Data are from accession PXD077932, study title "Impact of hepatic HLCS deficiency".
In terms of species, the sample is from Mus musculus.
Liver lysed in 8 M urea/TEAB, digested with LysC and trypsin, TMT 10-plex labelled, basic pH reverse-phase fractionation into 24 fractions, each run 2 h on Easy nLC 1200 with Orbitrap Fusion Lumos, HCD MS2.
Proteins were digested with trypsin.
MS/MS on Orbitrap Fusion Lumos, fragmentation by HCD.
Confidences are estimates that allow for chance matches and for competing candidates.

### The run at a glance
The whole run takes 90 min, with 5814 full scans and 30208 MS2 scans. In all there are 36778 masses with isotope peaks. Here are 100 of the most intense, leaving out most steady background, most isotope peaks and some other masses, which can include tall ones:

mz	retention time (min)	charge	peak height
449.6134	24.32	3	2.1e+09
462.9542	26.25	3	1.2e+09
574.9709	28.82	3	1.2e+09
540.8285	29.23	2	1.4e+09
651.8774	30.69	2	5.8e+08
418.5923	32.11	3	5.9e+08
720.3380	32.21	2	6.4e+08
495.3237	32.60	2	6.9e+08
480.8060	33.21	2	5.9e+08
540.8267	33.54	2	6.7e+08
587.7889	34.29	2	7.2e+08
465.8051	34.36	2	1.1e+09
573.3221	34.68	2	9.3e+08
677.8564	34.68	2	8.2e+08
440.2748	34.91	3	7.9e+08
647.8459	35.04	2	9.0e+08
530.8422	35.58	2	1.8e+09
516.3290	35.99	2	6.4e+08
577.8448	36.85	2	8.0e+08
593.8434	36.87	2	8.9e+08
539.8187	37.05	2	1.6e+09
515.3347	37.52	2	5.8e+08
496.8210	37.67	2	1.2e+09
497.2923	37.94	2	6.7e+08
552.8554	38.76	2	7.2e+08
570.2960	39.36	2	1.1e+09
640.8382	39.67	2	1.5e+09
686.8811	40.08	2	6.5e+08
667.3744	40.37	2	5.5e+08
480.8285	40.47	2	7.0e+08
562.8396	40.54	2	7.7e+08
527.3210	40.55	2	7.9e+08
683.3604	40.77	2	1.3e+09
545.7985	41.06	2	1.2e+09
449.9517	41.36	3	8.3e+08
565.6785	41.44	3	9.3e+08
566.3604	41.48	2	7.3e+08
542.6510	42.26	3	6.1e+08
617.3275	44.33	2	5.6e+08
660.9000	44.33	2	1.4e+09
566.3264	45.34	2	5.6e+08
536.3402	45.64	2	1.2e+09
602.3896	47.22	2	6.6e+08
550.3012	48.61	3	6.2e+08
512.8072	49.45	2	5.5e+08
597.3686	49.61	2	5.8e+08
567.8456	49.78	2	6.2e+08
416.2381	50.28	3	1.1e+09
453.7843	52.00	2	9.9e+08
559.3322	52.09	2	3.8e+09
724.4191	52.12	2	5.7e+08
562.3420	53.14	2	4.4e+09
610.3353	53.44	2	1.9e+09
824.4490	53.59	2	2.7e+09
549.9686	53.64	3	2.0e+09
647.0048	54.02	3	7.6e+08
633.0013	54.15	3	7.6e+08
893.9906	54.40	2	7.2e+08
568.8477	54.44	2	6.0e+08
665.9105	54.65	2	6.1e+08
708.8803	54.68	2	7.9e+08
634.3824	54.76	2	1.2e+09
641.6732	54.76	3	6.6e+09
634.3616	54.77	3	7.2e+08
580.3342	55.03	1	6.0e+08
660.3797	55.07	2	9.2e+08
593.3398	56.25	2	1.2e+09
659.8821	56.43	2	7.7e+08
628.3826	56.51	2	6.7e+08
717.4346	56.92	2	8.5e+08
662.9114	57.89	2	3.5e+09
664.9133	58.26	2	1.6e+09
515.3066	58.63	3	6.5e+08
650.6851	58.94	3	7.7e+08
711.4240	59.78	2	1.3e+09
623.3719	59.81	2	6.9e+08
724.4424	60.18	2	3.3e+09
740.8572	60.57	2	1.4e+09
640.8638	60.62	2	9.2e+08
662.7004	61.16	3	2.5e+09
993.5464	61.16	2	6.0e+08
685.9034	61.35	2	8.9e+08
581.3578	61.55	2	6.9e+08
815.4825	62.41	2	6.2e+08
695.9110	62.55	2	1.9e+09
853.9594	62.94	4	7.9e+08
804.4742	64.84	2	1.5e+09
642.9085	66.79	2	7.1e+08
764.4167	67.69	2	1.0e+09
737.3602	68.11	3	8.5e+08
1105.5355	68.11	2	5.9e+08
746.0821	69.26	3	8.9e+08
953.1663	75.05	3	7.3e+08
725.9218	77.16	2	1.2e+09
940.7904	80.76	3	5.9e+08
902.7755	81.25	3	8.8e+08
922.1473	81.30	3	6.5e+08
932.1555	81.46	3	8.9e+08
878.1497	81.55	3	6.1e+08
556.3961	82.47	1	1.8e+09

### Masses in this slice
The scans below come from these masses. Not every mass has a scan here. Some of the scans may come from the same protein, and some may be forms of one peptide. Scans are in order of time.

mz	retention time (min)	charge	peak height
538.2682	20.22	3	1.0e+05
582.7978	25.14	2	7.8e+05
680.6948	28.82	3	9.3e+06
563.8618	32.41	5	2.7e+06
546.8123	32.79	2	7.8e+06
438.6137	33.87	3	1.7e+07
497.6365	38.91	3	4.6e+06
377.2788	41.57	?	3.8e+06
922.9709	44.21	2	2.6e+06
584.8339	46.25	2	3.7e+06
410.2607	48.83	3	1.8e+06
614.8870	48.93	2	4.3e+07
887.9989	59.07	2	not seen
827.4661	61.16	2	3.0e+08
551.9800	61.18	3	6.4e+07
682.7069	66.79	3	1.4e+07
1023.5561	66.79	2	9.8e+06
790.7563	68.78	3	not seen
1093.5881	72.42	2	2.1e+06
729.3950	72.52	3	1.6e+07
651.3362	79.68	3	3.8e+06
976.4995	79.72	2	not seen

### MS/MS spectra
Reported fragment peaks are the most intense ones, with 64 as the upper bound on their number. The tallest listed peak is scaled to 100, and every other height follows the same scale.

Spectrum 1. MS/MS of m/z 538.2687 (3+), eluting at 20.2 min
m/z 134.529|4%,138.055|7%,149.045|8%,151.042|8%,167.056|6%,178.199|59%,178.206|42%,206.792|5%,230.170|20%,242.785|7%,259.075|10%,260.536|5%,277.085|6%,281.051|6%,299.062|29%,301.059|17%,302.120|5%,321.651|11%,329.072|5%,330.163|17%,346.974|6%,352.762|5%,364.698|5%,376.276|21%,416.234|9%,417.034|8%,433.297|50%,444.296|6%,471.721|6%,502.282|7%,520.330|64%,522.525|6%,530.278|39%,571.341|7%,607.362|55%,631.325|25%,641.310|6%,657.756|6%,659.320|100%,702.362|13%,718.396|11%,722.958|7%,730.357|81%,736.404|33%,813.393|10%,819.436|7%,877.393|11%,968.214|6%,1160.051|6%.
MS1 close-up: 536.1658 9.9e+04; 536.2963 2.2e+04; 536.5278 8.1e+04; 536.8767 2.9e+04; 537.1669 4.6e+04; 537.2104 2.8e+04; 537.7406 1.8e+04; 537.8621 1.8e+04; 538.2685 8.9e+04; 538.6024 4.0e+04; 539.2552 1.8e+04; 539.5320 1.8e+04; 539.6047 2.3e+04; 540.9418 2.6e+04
Match: [TMT6plex]-GENEAM[Oxidation]ESSGK[TMT6plex] (near certain)
Source protein: CCR4-NOT transcription complex subunit 10 (Cnot10, Q8BH15)
Annotated peaks:
376.276	y1 +K[TMT6plex]
433.297	y2 +G
520.330	y3 +S
607.362	y4 +S
736.404	y5 +E
416.234	b2 +[TMT6plex]-GE
530.278	b3 +N
659.320	b4 +E
730.357	b5 +A
877.393	b6 +M[Oxidation]
718.396	y5-H2O
819.436	y6-CH4SO
641.310	b4-H2O
813.393	b6-CH4SO
502.282	a3
631.325	a4
702.362	a5
259.075	int M[Oxidation]E-H2O
277.085	int M[Oxidation]E
230.170	cleaved tag

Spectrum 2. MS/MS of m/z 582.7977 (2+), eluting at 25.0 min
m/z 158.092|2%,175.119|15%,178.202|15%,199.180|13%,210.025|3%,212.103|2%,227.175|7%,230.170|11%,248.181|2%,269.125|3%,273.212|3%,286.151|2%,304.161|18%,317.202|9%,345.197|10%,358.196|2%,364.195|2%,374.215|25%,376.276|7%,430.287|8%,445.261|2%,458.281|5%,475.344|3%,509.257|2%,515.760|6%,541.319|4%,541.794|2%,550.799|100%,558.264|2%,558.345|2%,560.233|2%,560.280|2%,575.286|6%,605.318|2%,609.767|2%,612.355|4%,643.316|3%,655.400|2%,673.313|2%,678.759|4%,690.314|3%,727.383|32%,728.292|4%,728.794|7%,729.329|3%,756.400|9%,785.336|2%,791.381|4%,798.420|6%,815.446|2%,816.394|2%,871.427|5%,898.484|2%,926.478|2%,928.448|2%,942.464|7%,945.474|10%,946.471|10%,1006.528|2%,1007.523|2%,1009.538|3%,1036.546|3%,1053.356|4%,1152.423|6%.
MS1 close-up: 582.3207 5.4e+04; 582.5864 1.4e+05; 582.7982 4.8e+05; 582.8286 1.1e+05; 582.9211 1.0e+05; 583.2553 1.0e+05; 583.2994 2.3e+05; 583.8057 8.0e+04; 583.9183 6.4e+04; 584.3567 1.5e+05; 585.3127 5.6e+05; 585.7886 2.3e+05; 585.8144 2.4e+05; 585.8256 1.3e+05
Match: [TMT6plex]-DLM[Oxidation]ADAQR (near certain)
Source protein: Arylsulfatase A (Arsa, P50428)
Annotated peaks:
175.119	y1 +R
374.215	y3 +AQ
560.280	y5 +AD
345.197	b1 +[TMT6plex]-D
458.281	b2 +L
605.318	b3 +M[Oxidation]
791.381	b5 +AD
158.092	y1-NH3
286.151	y2-NH3
643.316	y6-CH4SO
756.400	y7-CH4SO
541.319	b3-CH4SO
612.355	b4-CH4SO
727.383	b5-CH4SO
798.420	b6-CH4SO
926.478	b7-CH4SO
317.202	a1
430.287	a2
550.799	p-CH4SO++
230.170	cleaved tag

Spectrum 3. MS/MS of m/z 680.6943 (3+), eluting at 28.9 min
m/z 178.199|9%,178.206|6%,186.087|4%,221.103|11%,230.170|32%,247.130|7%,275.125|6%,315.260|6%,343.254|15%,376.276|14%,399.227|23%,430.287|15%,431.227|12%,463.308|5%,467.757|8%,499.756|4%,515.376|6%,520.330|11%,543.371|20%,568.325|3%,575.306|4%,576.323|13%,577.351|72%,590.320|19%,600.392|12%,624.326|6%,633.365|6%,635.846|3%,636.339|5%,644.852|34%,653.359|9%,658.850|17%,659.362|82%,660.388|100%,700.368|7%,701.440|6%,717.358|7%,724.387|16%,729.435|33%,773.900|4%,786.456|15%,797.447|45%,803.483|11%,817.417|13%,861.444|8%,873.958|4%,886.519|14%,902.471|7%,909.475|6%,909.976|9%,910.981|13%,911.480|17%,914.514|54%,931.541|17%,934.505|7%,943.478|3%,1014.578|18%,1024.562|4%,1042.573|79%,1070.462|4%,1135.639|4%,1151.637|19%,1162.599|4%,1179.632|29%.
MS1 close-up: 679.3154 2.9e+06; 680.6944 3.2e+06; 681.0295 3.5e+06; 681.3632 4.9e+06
Match: [TMT6plex]-LSIGEGQQHHM[Oxidation]GGSK[TMT6plex] (near certain)
Source protein: Fibrinogen gamma chain (Fgg, Q8VCM7)
Annotated peaks:
376.276	y1 +K[TMT6plex]
463.308	y2 +S
520.330	y3 +G
577.351	y4 +G
724.387	y5 +M[Oxidation]
861.444	y6 +H
431.227	y6++
499.756	y7++ +H
343.254	b1 +[TMT6plex]-L
430.287	b2 +S
543.371	b3 +I
600.392	b4 +G
729.435	b5 +E
786.456	b6 +G
914.514	b7 +Q
1042.573	b8 +Q
1179.632	b9 +H
590.320	b9++
658.850	b10++ +H
660.388	y5-CH4SO
797.447	y6-CH4SO
399.227	y6-CH4SO++
934.505	y7-CH4SO
467.757	y7-CH4SO++
1024.562	b8-H2O
1162.599	b9-NH3
315.260	a1
515.376	a3
701.440	a5
886.519	a7
1014.578	a8
1151.637	a9
659.362	p-CH4SO+++
186.087	int GQ
247.130	int HH-CO
275.125	int HH
230.170	cleaved tag

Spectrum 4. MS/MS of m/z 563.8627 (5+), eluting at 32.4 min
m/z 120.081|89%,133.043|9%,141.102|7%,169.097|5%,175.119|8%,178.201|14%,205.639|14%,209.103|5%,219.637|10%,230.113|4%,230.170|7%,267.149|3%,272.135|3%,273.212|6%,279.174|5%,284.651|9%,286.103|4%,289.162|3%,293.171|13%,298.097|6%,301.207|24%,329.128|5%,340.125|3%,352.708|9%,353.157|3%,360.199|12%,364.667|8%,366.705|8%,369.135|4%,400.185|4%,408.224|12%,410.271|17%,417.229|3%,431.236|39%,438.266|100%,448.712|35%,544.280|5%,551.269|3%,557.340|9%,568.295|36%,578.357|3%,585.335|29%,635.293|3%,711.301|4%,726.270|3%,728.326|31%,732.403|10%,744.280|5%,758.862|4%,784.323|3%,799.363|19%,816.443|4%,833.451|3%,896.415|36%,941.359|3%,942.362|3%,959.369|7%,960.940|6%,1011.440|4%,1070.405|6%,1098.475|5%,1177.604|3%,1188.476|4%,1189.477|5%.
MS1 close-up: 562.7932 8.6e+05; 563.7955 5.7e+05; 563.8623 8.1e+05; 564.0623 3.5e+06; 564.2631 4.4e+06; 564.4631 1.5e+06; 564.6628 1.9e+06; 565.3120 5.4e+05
Match: [TMT6plex]-AHFFTQGSAHSDTTSDPAC[Carbamidomethyl]HAANR (near certain)
Source protein: Arylsulfatase A (Arsa, P50428)
Annotated peaks:
175.119	y1 +R
289.162	y2 +N
360.199	y3 +A
431.236	y4 +A
568.295	y5 +H
284.651	y5++
728.326	y6 +C[Carbamidomethyl]
364.667	y6++
799.363	y7 +A
400.185	y7++
896.415	y8 +P
448.712	y8++
1011.440	y9 +D
1098.475	y10 +S
301.207	b1 +[TMT6plex]-A
438.266	b2 +H
219.637	b2++
585.335	b3 +F
293.171	b3++
732.403	b4 +F
366.705	b4++
833.451	b5 +T
417.229	b5++
272.135	y2-NH3
551.269	y5-NH3
711.301	y6-NH3
408.224	b5-H2O++
544.280	b8-H2O++
273.212	a1
410.271	a2
557.340	a3
141.102	int PA-CO
169.097	int PA
209.103	int AH
230.113	int TQ
298.097	int C[Carbamidomethyl]H
329.128	int PAC[Carbamidomethyl]
340.125	int HSD
353.157	int GSAH
369.135	int AC[Carbamidomethyl]H
120.081	imm(F)
133.043	imm(C(cam))
230.170	cleaved tag

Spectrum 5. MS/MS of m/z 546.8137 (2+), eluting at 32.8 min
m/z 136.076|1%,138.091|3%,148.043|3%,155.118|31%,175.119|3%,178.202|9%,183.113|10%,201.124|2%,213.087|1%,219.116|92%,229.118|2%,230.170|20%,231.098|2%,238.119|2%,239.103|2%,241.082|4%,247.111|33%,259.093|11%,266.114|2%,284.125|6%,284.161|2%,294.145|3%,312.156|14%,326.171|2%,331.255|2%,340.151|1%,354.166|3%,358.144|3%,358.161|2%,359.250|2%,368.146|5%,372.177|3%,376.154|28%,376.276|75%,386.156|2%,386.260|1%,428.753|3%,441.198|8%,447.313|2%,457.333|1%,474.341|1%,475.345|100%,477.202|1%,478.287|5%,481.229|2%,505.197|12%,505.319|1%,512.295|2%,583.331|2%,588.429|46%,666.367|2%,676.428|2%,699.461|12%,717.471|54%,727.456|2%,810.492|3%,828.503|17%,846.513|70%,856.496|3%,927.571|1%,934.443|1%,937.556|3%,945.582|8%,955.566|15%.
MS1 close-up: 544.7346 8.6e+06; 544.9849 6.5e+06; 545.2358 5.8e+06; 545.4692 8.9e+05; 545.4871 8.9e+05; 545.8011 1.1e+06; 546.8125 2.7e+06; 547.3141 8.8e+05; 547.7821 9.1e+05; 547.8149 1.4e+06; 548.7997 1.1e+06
Match: M[Oxidation]VEEIVK[TMT6plex] (near certain)
Source protein: Fibrinogen gamma chain (Fgg, Q8VCM7)
Annotated peaks:
376.276	y1 +K[TMT6plex]
475.345	y2 +V
588.429	y3 +I
717.471	y4 +E
846.513	y5 +E
945.582	y6 +V
247.111	b2 +M[Oxidation]V
376.154	b3 +E
505.197	b4 +E
359.250	y1-NH3
457.333	y2-H2O
699.461	y4-H2O
828.503	y5-H2O
927.571	y6-H2O
183.113	b2-CH4SO
312.156	b3-CH4SO
358.144	b3-H2O
441.198	b4-CH4SO
219.116	a2
477.202	a4
201.124	int VE-CO
229.118	int VE
231.098	int EE-CO
241.082	int EE-H2O
259.093	int EE
340.151	int VEE-H2O
354.166	int EEI-H2O
358.161	int VEE
372.177	int EEI
230.170	cleaved tag

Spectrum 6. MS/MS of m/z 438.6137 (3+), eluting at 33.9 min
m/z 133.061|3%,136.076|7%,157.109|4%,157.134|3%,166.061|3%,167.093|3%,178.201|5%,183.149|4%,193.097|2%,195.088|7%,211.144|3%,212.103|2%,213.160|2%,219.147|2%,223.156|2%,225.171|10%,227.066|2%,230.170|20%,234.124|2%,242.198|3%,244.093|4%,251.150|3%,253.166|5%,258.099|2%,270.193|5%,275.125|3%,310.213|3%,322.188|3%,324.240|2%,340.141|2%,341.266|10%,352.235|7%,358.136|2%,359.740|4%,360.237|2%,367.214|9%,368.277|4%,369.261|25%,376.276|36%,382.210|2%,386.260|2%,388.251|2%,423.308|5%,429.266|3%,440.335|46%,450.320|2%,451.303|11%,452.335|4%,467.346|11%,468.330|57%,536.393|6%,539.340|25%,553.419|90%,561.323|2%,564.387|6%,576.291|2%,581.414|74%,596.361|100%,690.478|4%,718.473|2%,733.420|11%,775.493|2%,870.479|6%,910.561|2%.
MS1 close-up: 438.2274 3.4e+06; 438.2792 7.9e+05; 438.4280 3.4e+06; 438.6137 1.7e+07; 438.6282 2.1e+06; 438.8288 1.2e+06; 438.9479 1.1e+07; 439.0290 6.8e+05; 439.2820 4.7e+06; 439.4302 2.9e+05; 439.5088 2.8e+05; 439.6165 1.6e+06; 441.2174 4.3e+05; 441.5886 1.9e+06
Match: RIVVLHGYK[TMT6plex] (near certain)
Source protein: Cytochrome P450 2E1 (Cyp2e1, Q05421)
Annotated peaks:
376.276	y1 +K[TMT6plex]
539.340	y2 +Y
596.361	y3 +G
733.420	y4 +H
367.214	y4++
270.193	b2 +RI
369.261	b3 +V
468.330	b4 +V
581.414	b5 +L
718.473	b6 +H
359.740	b6++
775.493	b7 +G
388.251	b7++
253.166	b2-NH3
352.235	b3-NH3
450.320	b4-H2O
451.303	b4-NH3
564.387	b5-NH3
242.198	a2
341.266	a3
440.335	a4
553.419	a5
690.478	a6
167.093	int HG-CO
195.088	int HG
213.160	int IV
223.156	int LH-CO
251.150	int LH
136.076	imm(Y)
230.170	cleaved tag

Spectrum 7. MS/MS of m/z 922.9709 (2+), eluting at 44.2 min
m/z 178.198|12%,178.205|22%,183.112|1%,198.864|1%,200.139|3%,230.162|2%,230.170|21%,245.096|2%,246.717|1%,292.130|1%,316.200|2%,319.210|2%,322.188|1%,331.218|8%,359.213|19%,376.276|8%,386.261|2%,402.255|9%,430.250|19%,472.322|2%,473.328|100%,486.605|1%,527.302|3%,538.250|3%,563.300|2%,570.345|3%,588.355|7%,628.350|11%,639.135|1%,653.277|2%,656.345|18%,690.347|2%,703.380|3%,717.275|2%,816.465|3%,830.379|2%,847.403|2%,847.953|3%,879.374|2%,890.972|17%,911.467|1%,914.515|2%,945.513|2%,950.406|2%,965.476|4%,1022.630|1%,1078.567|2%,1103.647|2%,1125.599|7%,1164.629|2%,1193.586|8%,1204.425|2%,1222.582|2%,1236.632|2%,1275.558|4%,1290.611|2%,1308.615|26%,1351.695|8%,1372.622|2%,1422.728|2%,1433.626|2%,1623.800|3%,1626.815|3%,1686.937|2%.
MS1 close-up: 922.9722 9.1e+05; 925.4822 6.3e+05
Match: [TMT6plex]-EAPEPM[Oxidation]ELDDPK[TMT6plex] (near certain)
Source protein: Signal transducer and activator of transcription 1 (Stat1, P42225)
Annotated peaks:
376.276	y1 +K[TMT6plex]
473.328	y2 +P
588.355	y3 +D
703.380	y4 +D
816.465	y5 +L
945.513	y6 +E
359.213	b1 +[TMT6plex]-E
430.250	b2 +A
527.302	b3 +P
656.345	b4 +E
1372.622	b10
570.345	y3-H2O
1125.599	y8-CH4SO
1351.695	y10-CH4SO
1422.728	y11-CH4SO
965.476	b7-CH4SO
1078.567	b8-CH4SO
1193.586	b9-CH4SO
1308.615	b10-CH4SO
331.218	a1
402.255	a2
628.350	a4
890.972	p-CH4SO++
245.096	int PM[Oxidation]
717.275	int PM[Oxidation]ELDD
230.170	cleaved tag

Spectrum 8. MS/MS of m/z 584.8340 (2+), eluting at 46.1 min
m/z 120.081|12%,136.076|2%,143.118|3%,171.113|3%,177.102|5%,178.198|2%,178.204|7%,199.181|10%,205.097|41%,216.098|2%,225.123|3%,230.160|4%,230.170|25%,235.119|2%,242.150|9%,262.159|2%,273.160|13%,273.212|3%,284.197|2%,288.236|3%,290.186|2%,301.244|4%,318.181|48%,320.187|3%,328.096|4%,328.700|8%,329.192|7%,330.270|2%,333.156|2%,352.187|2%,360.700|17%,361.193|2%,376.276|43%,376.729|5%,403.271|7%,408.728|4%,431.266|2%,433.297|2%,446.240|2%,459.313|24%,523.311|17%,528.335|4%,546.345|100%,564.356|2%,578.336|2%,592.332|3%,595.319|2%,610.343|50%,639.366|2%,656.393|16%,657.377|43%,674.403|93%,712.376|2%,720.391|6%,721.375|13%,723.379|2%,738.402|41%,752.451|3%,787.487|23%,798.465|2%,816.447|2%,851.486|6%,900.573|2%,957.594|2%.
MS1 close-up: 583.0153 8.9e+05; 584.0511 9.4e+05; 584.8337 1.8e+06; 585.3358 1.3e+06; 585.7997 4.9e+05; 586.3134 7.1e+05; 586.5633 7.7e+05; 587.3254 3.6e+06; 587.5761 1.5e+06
Match: FGLIQSM[Oxidation]K[TMT6plex] (near certain)
Source protein: IST1 homolog (Ist1, Q9CX00)
Annotated peaks:
376.276	y1 +K[TMT6plex]
523.311	y2 +M[Oxidation]
610.343	y3 +S
738.402	y4 +Q
851.486	y5 +I
205.097	b2 +FG
318.181	b3 +L
431.266	b4 +I
459.313	y2-CH4SO
546.345	y3-CH4SO
592.332	y3-H2O
674.403	y4-CH4SO
720.391	y4-H2O
721.375	y4-NH3
360.700	y4-H2O++
361.193	y4-NH3++
787.487	y5-CH4SO
900.573	y6-CH4SO
957.594	y7-CH4SO
177.102	a2
290.186	a3
403.271	a4
284.197	int GLI
120.081	imm(F)
230.170	cleaved tag

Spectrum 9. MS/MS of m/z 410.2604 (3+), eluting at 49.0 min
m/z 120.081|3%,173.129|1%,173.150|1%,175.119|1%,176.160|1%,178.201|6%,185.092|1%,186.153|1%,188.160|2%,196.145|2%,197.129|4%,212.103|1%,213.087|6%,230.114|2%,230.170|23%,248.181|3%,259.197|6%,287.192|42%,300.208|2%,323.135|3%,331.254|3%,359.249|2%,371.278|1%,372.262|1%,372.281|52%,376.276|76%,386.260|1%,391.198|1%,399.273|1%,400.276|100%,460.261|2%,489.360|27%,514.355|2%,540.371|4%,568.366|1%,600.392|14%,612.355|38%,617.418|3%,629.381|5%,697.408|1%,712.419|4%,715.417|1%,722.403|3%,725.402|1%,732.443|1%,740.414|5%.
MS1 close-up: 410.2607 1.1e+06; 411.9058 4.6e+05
Match: [TMT6plex]-GLPDQLK[TMT6plex] (near certain)
Source protein: Glutathione S-transferase Mu 6 (Gstm6, O35660)
Annotated peaks:
376.276	y1 +K[TMT6plex]
489.360	y2 +L
617.418	y3 +Q
732.443	y4 +D
287.192	b1 +[TMT6plex]-G
400.276	b2 +L
612.355	b4 +PD
740.414	b5 +Q
359.249	y1-NH3
600.392	y3-NH3
715.417	y4-NH3
722.403	b5-H2O
259.197	a1
372.281	a2
712.419	a5
185.092	int PD-CO
213.087	int PD
230.170	cleaved tag

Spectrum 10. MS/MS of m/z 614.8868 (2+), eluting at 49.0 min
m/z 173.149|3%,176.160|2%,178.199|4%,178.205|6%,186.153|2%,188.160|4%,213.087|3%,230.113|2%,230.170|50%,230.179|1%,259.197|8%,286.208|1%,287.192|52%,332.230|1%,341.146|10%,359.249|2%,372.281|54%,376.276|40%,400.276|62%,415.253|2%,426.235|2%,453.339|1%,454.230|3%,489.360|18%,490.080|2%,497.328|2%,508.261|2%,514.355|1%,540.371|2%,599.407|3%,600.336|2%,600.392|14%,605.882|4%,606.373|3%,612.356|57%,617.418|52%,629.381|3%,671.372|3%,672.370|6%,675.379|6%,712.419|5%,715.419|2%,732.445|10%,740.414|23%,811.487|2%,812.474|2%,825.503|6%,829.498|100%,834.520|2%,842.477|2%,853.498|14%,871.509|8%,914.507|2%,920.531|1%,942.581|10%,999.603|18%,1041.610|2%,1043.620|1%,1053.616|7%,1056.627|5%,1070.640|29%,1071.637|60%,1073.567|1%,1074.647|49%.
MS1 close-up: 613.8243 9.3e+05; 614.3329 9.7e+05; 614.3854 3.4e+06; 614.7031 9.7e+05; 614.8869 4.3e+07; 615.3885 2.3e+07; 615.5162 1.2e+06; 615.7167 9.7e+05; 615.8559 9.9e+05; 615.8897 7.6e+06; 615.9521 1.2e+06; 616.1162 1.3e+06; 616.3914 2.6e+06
Same neutral mass as scan 9, in a different charge state and at about the same time. Recurring here: scan 9's b1, b2, b4, b5, y1, y2, y3 and y4.
Match: [TMT6plex]-GLPDQLK[TMT6plex] (near certain)
Source protein: Glutathione S-transferase Mu 6 (Gstm6, O35660)
Annotated peaks:
376.276	y1 +K[TMT6plex]
489.360	y2 +L
617.418	y3 +Q
732.445	y4 +D
829.498	y5 +P
415.253	y5++
942.581	y6 +L
287.192	b1 +[TMT6plex]-G
400.276	b2 +L
497.328	b3 +P
612.356	b4 +D
740.414	b5 +Q
853.498	b6 +L
359.249	y1-NH3
599.407	y3-H2O
600.392	y3-NH3
715.419	y4-NH3
811.487	y5-H2O
812.474	y5-NH3
259.197	a1
372.281	a2
712.419	a5
825.503	a6
605.882	p-H2O++
606.373	p-NH3++
213.087	int PD
341.146	int PDQ
454.230	int LPDQ
230.170	cleaved tag

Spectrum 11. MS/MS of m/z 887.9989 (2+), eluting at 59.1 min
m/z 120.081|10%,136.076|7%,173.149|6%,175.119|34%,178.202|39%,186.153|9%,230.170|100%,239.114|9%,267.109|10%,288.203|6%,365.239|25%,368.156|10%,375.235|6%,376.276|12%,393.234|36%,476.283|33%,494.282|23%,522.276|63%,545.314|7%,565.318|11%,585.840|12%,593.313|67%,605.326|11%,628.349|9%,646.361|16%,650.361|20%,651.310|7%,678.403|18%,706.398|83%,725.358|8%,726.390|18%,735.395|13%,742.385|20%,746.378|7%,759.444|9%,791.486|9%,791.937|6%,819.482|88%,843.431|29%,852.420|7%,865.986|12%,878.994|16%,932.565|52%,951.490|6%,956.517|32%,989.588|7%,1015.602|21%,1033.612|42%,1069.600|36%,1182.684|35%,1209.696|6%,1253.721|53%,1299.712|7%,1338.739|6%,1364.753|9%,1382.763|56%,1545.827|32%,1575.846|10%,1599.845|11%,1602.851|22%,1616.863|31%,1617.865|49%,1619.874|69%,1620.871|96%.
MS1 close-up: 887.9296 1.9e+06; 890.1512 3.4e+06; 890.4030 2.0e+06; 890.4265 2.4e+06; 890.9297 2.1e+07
Match: [TMT6plex]-YEALLLTHETSIR (near certain)
Source protein: Fibrinogen gamma chain (Fgg, Q8VCM7)
Annotated peaks:
175.119	y1 +R
288.203	y2 +I
375.235	y3 +S
476.283	y4 +T
605.326	y5 +E
742.385	y6 +H
843.431	y7 +T
956.517	y8 +L
1069.600	y9 +L
1182.684	y10 +L
1253.721	y11 +A
1382.763	y12 +E
393.234	b1 +[TMT6plex]-Y
522.276	b2 +E
593.313	b3 +A
706.398	b4 +L
819.482	b5 +L
932.565	b6 +L
1033.612	b7 +T
585.840	b8++ +H
1299.712	b9 +E
650.361	b9++
725.358	y6-NH3
1364.753	y12-H2O
1015.602	b7-H2O
735.395	b11-H2O++
791.937	b12-H2O++
365.239	a1
494.282	a2
565.318	a3
678.403	a4
791.486	a5
878.994	p-H2O++
239.114	int TH
267.109	int HE
368.156	int THE
136.076	imm(Y)
230.170	cleaved tag

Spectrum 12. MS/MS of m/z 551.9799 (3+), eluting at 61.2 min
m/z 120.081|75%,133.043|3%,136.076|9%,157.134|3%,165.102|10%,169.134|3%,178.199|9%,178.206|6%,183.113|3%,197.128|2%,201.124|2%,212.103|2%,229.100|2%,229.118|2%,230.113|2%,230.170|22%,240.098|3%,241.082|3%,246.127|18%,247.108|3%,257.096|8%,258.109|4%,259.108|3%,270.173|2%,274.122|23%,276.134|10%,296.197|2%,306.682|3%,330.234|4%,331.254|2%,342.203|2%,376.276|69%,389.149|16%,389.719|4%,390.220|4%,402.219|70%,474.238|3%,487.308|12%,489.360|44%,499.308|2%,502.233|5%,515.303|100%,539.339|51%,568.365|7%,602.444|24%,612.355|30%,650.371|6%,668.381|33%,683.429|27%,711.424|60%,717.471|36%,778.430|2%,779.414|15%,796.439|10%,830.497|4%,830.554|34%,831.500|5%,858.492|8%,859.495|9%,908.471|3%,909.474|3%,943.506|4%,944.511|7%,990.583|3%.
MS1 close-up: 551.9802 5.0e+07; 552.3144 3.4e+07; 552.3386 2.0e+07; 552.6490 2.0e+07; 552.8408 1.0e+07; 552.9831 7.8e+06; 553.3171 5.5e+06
Match: [TMT6plex]-GDIPVFQEYK[TMT6plex] (near certain)
Source protein: Cytochrome P450 2E1 (Cyp2e1, Q05421)
Annotated peaks:
376.276	y1 +K[TMT6plex]
539.339	y2 +Y
270.173	y2++
668.381	y3 +E
796.439	y4 +Q
943.506	y5 +F
402.219	b2 +[TMT6plex]-GD
515.303	b3 +I
612.355	b4 +P
711.424	b5 +V
858.492	b6 +F
650.371	y3-H2O
778.430	y4-H2O
779.414	y4-NH3
389.719	y4-H2O++
487.308	a3
683.429	a5
830.497	a6
169.134	int PV-CO
197.128	int PV
201.124	int DI-CO
229.118	int DI
230.113	int QE-CO
240.098	int QE-H2O
258.109	int QE
276.134	int FQ
120.081	imm(F)
136.076	imm(Y)
230.170	cleaved tag
390.220	y4-H2O++ isotope
859.495	b6 isotope

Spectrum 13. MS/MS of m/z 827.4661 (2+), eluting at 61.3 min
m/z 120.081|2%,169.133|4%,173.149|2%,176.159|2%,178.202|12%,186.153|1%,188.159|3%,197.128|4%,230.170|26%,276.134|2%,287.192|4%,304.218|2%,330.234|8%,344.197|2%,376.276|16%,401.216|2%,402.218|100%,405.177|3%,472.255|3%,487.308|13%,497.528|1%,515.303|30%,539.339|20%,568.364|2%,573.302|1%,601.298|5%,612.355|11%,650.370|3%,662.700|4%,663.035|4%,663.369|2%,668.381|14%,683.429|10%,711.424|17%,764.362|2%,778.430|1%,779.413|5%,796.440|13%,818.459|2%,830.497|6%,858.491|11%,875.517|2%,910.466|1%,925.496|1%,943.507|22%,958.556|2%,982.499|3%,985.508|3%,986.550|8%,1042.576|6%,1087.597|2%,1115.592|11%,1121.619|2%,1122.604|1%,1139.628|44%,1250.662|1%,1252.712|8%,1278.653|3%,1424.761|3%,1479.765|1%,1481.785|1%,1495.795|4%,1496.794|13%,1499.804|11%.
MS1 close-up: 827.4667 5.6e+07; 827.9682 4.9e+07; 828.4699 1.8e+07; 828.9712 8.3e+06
Same neutral mass as scan 12, in a different charge state and at about the same time. The peaks in common include that scan's b4, b5, b6, y1, y2, y3, y4 and y5.
Match: [TMT6plex]-GDIPVFQEYK[TMT6plex] (near certain)
Source protein: Cytochrome P450 2E1 (Cyp2e1, Q05421)
Annotated peaks:
376.276	y1 +K[TMT6plex]
539.339	y2 +Y
668.381	y3 +E
796.440	y4 +Q
943.507	y5 +F
472.255	y5++
1042.576	y6 +V
1139.628	y7 +P
1252.712	y8 +I
287.192	b1 +[TMT6plex]-G
402.218	b2 +D
515.303	b3 +I
612.355	b4 +P
711.424	b5 +V
858.491	b6 +F
986.550	b7 +Q
1115.592	b8 +E
1278.653	b9 +Y
650.370	y3-H2O
778.430	y4-H2O
779.413	y4-NH3
925.496	y5-H2O
1121.619	y7-H2O
1122.604	y7-NH3
487.308	a3
683.429	a5
830.497	a6
958.556	a7
1087.597	a8
1250.662	a9
818.459	p-H2O++
169.133	int PV-CO
197.128	int PV
276.134	int FQ
344.197	int PVF
405.177	int FQE
601.298	int PVFQE
764.362	int PVFQEY
120.081	imm(F)
230.170	cleaved tag

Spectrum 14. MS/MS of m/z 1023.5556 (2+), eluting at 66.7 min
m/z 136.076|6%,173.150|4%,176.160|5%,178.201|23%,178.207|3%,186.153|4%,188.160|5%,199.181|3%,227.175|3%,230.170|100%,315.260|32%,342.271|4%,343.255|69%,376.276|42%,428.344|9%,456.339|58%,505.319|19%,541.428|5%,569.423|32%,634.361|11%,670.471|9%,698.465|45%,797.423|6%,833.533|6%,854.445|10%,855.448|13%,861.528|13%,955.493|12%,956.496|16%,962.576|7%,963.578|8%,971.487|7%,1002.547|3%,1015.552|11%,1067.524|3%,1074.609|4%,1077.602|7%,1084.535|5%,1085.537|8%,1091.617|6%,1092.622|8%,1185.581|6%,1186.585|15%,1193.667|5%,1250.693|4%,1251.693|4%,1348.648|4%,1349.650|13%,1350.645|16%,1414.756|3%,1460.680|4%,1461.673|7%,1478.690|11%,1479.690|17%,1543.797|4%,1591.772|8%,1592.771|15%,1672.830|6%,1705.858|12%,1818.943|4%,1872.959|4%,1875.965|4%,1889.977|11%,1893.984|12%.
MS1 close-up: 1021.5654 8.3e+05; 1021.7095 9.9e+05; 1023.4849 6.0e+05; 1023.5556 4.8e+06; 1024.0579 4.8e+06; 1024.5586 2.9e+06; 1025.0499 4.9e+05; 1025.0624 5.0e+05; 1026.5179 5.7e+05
Match: [TMT6plex]-LLLEYTETGYEEK[TMT6plex] (near certain)
Source protein: Glutathione S-transferase Mu 6 (Gstm6, O35660)
Annotated peaks:
376.276	y1 +K[TMT6plex]
505.319	y2 +E
634.361	y3 +E
797.423	y4 +Y
854.445	y5 +G
955.493	y6 +T
1084.535	y7 +E
1185.581	y8 +T
1348.648	y9 +Y
343.255	b1 +[TMT6plex]-L
456.339	b2 +L
569.423	b3 +L
698.465	b4 +E
861.528	b5 +Y
962.576	b6 +T
1091.617	b7 +E
315.260	a1
428.344	a2
541.428	a3
670.471	a4
833.533	a5
199.181	int LL-CO
227.175	int LL
136.076	imm(Y)
230.170	cleaved tag
963.578	b6 isotope

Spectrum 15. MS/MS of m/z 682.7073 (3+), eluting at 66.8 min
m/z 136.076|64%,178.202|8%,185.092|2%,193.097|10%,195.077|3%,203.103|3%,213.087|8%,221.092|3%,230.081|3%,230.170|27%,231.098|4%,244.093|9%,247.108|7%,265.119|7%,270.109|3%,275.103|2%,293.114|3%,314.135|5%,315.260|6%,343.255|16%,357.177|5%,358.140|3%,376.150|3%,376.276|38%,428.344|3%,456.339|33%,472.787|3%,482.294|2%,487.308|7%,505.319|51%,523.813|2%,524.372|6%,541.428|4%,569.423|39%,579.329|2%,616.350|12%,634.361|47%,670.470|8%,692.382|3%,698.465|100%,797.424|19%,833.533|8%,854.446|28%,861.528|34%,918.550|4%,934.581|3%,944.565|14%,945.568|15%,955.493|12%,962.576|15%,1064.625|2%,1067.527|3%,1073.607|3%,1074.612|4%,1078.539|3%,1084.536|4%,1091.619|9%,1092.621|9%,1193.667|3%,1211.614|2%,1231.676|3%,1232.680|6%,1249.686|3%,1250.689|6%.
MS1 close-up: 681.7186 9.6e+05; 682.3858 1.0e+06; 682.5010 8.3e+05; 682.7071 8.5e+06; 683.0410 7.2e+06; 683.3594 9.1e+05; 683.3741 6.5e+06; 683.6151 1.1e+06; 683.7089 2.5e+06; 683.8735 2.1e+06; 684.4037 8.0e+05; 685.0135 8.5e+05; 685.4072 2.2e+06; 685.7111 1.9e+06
The same neutral mass as scan 14, in a different charge state and at about the same time. Recurring here: that scan's b7, y1, y2, y3, y4, y5, y6 and y7.
Match: [TMT6plex]-LLLEYTETGYEEK[TMT6plex] (near certain)
Source protein: Glutathione S-transferase Mu 6 (Gstm6, O35660)
Annotated peaks:
376.276	y1 +K[TMT6plex]
505.319	y2 +E
634.361	y3 +E
797.424	y4 +Y
854.446	y5 +G
955.493	y6 +T
1084.536	y7 +E
343.255	b1 +[TMT6plex]-L
456.339	b2 +L
569.423	b3 +L
698.465	b4 +E
861.528	b5 +Y
962.576	b6 +T
1091.619	b7 +E
1249.686	b9 +TG
487.308	y2-H2O
616.350	y3-H2O
944.565	b6-H2O
1073.607	b7-H2O
1231.676	b9-H2O
315.260	a1
428.344	a2
541.428	a3
670.470	a4
833.533	a5
934.581	a6
193.097	int GY-CO
203.103	int TE-CO
213.087	int TE-H2O
221.092	int GY
231.098	int TE
247.108	int YT-H2O
265.119	int YT
275.103	int EY-H2O
293.114	int EY
136.076	imm(Y)
230.170	cleaved tag
945.568	b6-H2O isotope
1074.612	b7-H2O isotope
1092.621	b7 isotope

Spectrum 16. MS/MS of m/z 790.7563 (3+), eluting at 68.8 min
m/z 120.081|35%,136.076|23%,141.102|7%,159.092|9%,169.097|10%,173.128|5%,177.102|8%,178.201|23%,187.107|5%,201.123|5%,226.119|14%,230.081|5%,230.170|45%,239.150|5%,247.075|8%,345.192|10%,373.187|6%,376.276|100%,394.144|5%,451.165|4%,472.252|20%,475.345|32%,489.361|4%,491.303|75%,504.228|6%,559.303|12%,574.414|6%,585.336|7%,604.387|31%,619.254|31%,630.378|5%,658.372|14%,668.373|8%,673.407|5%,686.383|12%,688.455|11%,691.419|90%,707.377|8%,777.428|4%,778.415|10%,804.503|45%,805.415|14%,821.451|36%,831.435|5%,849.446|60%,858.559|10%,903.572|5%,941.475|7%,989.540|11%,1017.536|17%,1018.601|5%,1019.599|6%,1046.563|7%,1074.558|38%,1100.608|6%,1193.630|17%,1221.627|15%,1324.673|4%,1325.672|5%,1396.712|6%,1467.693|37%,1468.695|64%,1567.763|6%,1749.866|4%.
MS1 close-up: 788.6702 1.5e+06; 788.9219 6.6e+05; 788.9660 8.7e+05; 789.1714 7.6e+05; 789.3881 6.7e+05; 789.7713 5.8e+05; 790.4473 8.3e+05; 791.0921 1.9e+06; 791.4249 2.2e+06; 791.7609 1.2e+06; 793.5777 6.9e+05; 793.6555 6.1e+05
Match: VRTDITYPAGFMDVISIDK[TMT6plex] (near certain)
Source protein: Small ribosomal subunit protein eS4 (Rps4x, P62702)
Annotated peaks:
376.276	y1 +K[TMT6plex]
491.303	y2 +D
604.387	y3 +I
691.419	y4 +S
804.503	y5 +I
903.572	y6 +V
1018.601	y7 +D
472.252	b4
585.336	b5 +I
686.383	b6 +T
849.446	b7 +Y
1017.536	b9 +PA
1074.558	b10 +G
1221.627	b11 +F
1467.693	b13 +MD
673.407	y4-H2O
239.150	b2-NH3
120.081	b2-NH3++
668.373	b6-H2O
831.435	b7-H2O
1749.866	b16-NH3
821.451	a7
989.540	a9
1046.563	a10
1193.630	a11
141.102	int PA-CO
169.097	int PA
173.128	int IS-CO
201.123	int IS
226.119	int PAG
247.075	int MD
373.187	int PAGF
394.144	int FMD
451.165	int GFMD
504.228	int PAGFM
619.254	int PAGFMD
136.076	imm(Y)
230.170	cleaved tag
1019.599	y7 isotope
1468.695	b13 isotope

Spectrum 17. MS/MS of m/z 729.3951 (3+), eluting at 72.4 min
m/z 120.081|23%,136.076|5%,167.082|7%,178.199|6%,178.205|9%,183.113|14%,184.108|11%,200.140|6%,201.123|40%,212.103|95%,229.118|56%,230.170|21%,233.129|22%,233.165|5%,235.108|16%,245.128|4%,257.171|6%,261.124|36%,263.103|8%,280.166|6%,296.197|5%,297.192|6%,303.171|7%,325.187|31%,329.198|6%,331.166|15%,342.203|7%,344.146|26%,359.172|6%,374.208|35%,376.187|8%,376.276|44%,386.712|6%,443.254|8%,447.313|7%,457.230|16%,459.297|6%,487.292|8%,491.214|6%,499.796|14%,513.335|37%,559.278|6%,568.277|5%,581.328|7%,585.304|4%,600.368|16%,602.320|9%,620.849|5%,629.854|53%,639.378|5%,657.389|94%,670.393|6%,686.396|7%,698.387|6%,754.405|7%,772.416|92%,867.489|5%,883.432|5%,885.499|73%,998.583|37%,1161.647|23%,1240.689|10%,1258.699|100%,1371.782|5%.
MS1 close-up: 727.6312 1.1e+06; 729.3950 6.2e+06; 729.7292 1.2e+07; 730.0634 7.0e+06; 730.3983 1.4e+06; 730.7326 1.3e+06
Match: LDLDFPNLPYLIDGSHK[TMT6plex] (near certain)
Source protein: Glutathione S-transferase Mu 6 (Gstm6, O35660)
Annotated peaks:
376.276	y1 +K[TMT6plex]
513.335	y2 +H
257.171	y2++
600.368	y3 +S
657.389	y4 +G
329.198	y4++
772.416	y5 +D
386.712	y5++
885.499	y6 +I
443.254	y6++
998.583	y7 +L
499.796	y7++
1161.647	y8 +Y
581.328	y8++
1258.699	y9 +P
629.854	y9++
1371.782	y10 +L
686.396	y10++
229.118	b2 +LD
342.203	b3 +L
457.230	b4 +D
639.378	y4-H2O
754.405	y5-H2O
867.489	y6-H2O
1240.689	y9-H2O
620.849	y9-H2O++
201.123	a2
184.108	int PN-CO
212.103	int PN
233.129	int PY-CO
235.108	int DF-CO
245.128	int FP
261.124	int PY
263.103	int DF
325.187	int PNL
344.146	int DLD
359.172	int FPN
374.208	int LPY
376.187	int LDF
487.292	int LPYL
491.214	int DLDF
585.304	int PNLPY
602.320	int PYLID
698.387	int PNLPYL
120.081	imm(F)
136.076	imm(Y)
230.170	cleaved tag

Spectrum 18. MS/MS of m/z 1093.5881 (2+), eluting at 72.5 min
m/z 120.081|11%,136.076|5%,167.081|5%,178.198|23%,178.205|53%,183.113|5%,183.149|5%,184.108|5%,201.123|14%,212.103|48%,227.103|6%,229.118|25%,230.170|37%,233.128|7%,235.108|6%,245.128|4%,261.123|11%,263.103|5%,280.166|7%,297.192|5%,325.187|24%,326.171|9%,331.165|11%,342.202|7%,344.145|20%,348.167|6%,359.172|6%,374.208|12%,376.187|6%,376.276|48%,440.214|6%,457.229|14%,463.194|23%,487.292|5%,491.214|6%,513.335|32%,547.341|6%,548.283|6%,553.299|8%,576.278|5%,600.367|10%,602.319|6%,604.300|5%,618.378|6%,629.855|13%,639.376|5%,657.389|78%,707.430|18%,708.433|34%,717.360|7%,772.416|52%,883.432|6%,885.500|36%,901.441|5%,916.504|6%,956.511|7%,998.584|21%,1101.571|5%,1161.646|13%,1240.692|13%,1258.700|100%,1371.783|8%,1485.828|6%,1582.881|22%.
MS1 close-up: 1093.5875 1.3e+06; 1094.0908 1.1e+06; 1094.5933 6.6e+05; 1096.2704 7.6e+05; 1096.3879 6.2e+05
The same neutral mass as scan 17, in a different charge state and at about the same time. The peaks in common include that scan's y4, y5, y6, y7, y8, y9, y9++ and y10.
Match: LDLDFPNLPYLIDGSHK[TMT6plex] (near certain)
Source protein: Glutathione S-transferase Mu 6 (Gstm6, O35660)
Annotated peaks:
376.276	y1 +K[TMT6plex]
513.335	y2 +H
600.367	y3 +S
657.389	y4 +G
772.416	y5 +D
885.500	y6 +I
998.584	y7 +L
1161.646	y8 +Y
1258.700	y9 +P
629.855	y9++
1371.783	y10 +L
1485.828	y11 +N
1582.881	y12 +P
229.118	b2 +LD
342.202	b3 +L
457.229	b4 +D
604.300	b5 +F
639.376	y4-H2O
1240.692	y9-H2O
201.123	a2
184.108	int PN-CO
212.103	int PN
233.128	int PY-CO
235.108	int DF-CO
245.128	int FP
261.123	int PY
263.103	int DF
325.187	int PNL
344.145	int DLD
359.172	int FPN
374.208	int LPY
376.187	int LDF
487.292	int LPYL
491.214	int DLDF
602.319	int PYLID
120.081	imm(F)
136.076	imm(Y)
230.170	cleaved tag

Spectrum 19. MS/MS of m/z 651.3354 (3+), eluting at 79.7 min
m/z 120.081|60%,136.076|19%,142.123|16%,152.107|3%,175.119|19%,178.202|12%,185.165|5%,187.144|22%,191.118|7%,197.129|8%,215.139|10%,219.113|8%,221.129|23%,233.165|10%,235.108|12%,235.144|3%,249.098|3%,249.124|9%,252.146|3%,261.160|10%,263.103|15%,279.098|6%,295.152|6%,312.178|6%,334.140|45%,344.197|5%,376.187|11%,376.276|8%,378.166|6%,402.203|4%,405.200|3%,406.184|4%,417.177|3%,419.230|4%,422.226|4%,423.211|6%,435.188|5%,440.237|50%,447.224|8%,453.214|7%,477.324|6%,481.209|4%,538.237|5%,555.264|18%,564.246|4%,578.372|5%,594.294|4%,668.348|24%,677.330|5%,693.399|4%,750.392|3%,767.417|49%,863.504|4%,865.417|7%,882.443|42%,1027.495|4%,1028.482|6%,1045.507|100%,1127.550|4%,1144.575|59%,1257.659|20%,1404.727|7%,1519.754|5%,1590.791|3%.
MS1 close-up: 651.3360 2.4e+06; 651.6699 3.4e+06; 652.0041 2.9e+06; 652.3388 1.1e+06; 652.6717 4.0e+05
Match: ITFADFLVYDVLDQHR (near certain)
Source protein: Glutathione S-transferase Mu 6 (Gstm6, O35660)
Annotated peaks:
175.119	y1 +R
312.178	y2 +H
440.237	y3 +Q
555.264	y4 +D
668.348	y5 +L
767.417	y6 +V
882.443	y7 +D
1045.507	y8 +Y
1144.575	y9 +V
1257.659	y10 +L
1404.727	y11 +F
1519.754	y12 +D
1590.791	y13 +A
215.139	b2 +IT
295.152	y2-NH3
422.226	y3-H2O
423.211	y3-NH3
538.237	y4-NH3
750.392	y6-NH3
865.417	y7-NH3
1027.495	y8-H2O
1028.482	y8-NH3
1127.550	y9-NH3
197.129	b2-H2O
344.197	b3-H2O
677.330	b6-H2O
187.144	a2
191.118	int FA-CO
219.113	int FA
221.129	int TF-CO
233.165	int FL-CO
235.108	int DF-CO
249.124	int TF
261.160	int FL
263.103	int DF
279.098	int YD
334.140	int FAD
376.187	int DFL
378.166	int VYD
435.188	int TFAD
447.224	int ADFL
481.209	int FADF
120.081	imm(F)
136.076	imm(Y)

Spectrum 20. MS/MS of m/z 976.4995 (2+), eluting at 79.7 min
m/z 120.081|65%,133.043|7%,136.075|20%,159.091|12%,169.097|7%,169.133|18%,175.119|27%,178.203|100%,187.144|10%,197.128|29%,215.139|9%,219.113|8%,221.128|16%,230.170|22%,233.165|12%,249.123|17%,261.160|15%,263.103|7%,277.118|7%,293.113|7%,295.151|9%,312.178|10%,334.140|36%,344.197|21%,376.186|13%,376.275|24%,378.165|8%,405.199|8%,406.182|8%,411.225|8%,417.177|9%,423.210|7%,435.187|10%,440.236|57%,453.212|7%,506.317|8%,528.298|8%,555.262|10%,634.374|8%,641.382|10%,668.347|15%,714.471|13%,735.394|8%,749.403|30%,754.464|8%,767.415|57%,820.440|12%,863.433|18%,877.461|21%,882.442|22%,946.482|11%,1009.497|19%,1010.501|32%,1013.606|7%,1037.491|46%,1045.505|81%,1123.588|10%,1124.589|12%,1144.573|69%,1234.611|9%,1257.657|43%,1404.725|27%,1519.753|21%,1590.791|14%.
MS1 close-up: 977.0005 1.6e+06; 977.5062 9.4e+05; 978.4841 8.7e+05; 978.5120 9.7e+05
The same neutral mass as scan 19, in a different charge state and at about the same time. Shared peaks include scan 19's y6, y7, y8, y9, y10, y11, y12 and y13.
Match: ITFADFLVYDVLDQHR (near certain)
Source protein: Glutathione S-transferase Mu 6 (Gstm6, O35660)
Annotated peaks:
175.119	y1 +R
312.178	y2 +H
440.236	y3 +Q
555.262	y4 +D
668.347	y5 +L
767.415	y6 +V
882.442	y7 +D
1045.505	y8 +Y
1144.573	y9 +V
1257.657	y10 +L
1404.725	y11 +F
1519.753	y12 +D
1590.791	y13 +A
215.139	b2 +IT
295.151	y2-NH3
423.210	y3-NH3
749.403	y6-H2O
197.128	b2-H2O
344.197	b3-H2O
187.144	a2
219.113	int FA
221.128	int TF-CO
233.165	int FL-CO
249.123	int TF
261.160	int FL
263.103	int DF
334.140	int FAD
376.186	int DFL
378.165	int VYD
435.187	int TFAD
120.081	imm(F)
136.075	imm(Y)

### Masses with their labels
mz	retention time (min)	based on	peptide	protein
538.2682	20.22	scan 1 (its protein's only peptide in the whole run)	[TMT6plex]-GENEAM[Oxidation]ESSGK[TMT6plex]	Cnot10 (rests on one peptide)
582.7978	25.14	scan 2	[TMT6plex]-DLM[Oxidation]ADAQR	Arsa
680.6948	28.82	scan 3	[TMT6plex]-LSIGEGQQHHM[Oxidation]GGSK[TMT6plex]	Fgg
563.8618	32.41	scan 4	[TMT6plex]-AHFFTQGSAHSDTTSDPAC[Carbamidomethyl]HAANR	Arsa
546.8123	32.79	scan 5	M[Oxidation]VEEIVK[TMT6plex]	Fgg
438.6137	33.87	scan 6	RIVVLHGYK[TMT6plex]	Cyp2e1
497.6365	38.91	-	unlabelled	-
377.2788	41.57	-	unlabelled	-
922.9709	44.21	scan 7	[TMT6plex]-EAPEPM[Oxidation]ELDDPK[TMT6plex]	Stat1
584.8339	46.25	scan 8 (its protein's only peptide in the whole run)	FGLIQSM[Oxidation]K[TMT6plex]	Ist1 (rests on one peptide)
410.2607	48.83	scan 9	[TMT6plex]-GLPDQLK[TMT6plex]	Gstm6
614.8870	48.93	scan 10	[TMT6plex]-GLPDQLK[TMT6plex]	Gstm6
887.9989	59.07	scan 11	[TMT6plex]-YEALLLTHETSIR	Fgg
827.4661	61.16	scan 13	[TMT6plex]-GDIPVFQEYK[TMT6plex]	Cyp2e1
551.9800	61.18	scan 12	[TMT6plex]-GDIPVFQEYK[TMT6plex]	Cyp2e1
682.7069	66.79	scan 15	[TMT6plex]-LLLEYTETGYEEK[TMT6plex]	Gstm6
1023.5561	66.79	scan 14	[TMT6plex]-LLLEYTETGYEEK[TMT6plex]	Gstm6
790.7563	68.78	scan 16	VRTDITYPAGFMDVISIDK[TMT6plex]	Rps4x
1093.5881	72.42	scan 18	LDLDFPNLPYLIDGSHK[TMT6plex]	Gstm6
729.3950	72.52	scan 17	LDLDFPNLPYLIDGSHK[TMT6plex]	Gstm6
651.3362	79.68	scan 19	ITFADFLVYDVLDQHR	Gstm6
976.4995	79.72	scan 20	ITFADFLVYDVLDQHR	Gstm6

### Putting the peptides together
- Scans 2 and 4: 2 peptides of Arylsulfatase A (Arsa, P50428). These scans cover residues 206-213 and 395-418 of its 506 residues.
- Scans 3, 5 and 11: 3 peptides of Fibrinogen gamma chain (Fgg, Q8VCM7). These scans cover residues 114-133 and 417-431 of its 436 residues.
- Scans 6, 12 and 13: 2 peptides of Cytochrome P450 2E1 (Cyp2e1, Q05421). These scans cover residues 76-84 and 101-110 of its 493 residues.
- Scans 9, 10, 14, 15, 17, 18, 19 and 20: 4 peptides of Glutathione S-transferase Mu 6 (Gstm6, O35660). These scans cover residues 19-31, 53-69, 130-136 and 153-168 of its 218 residues.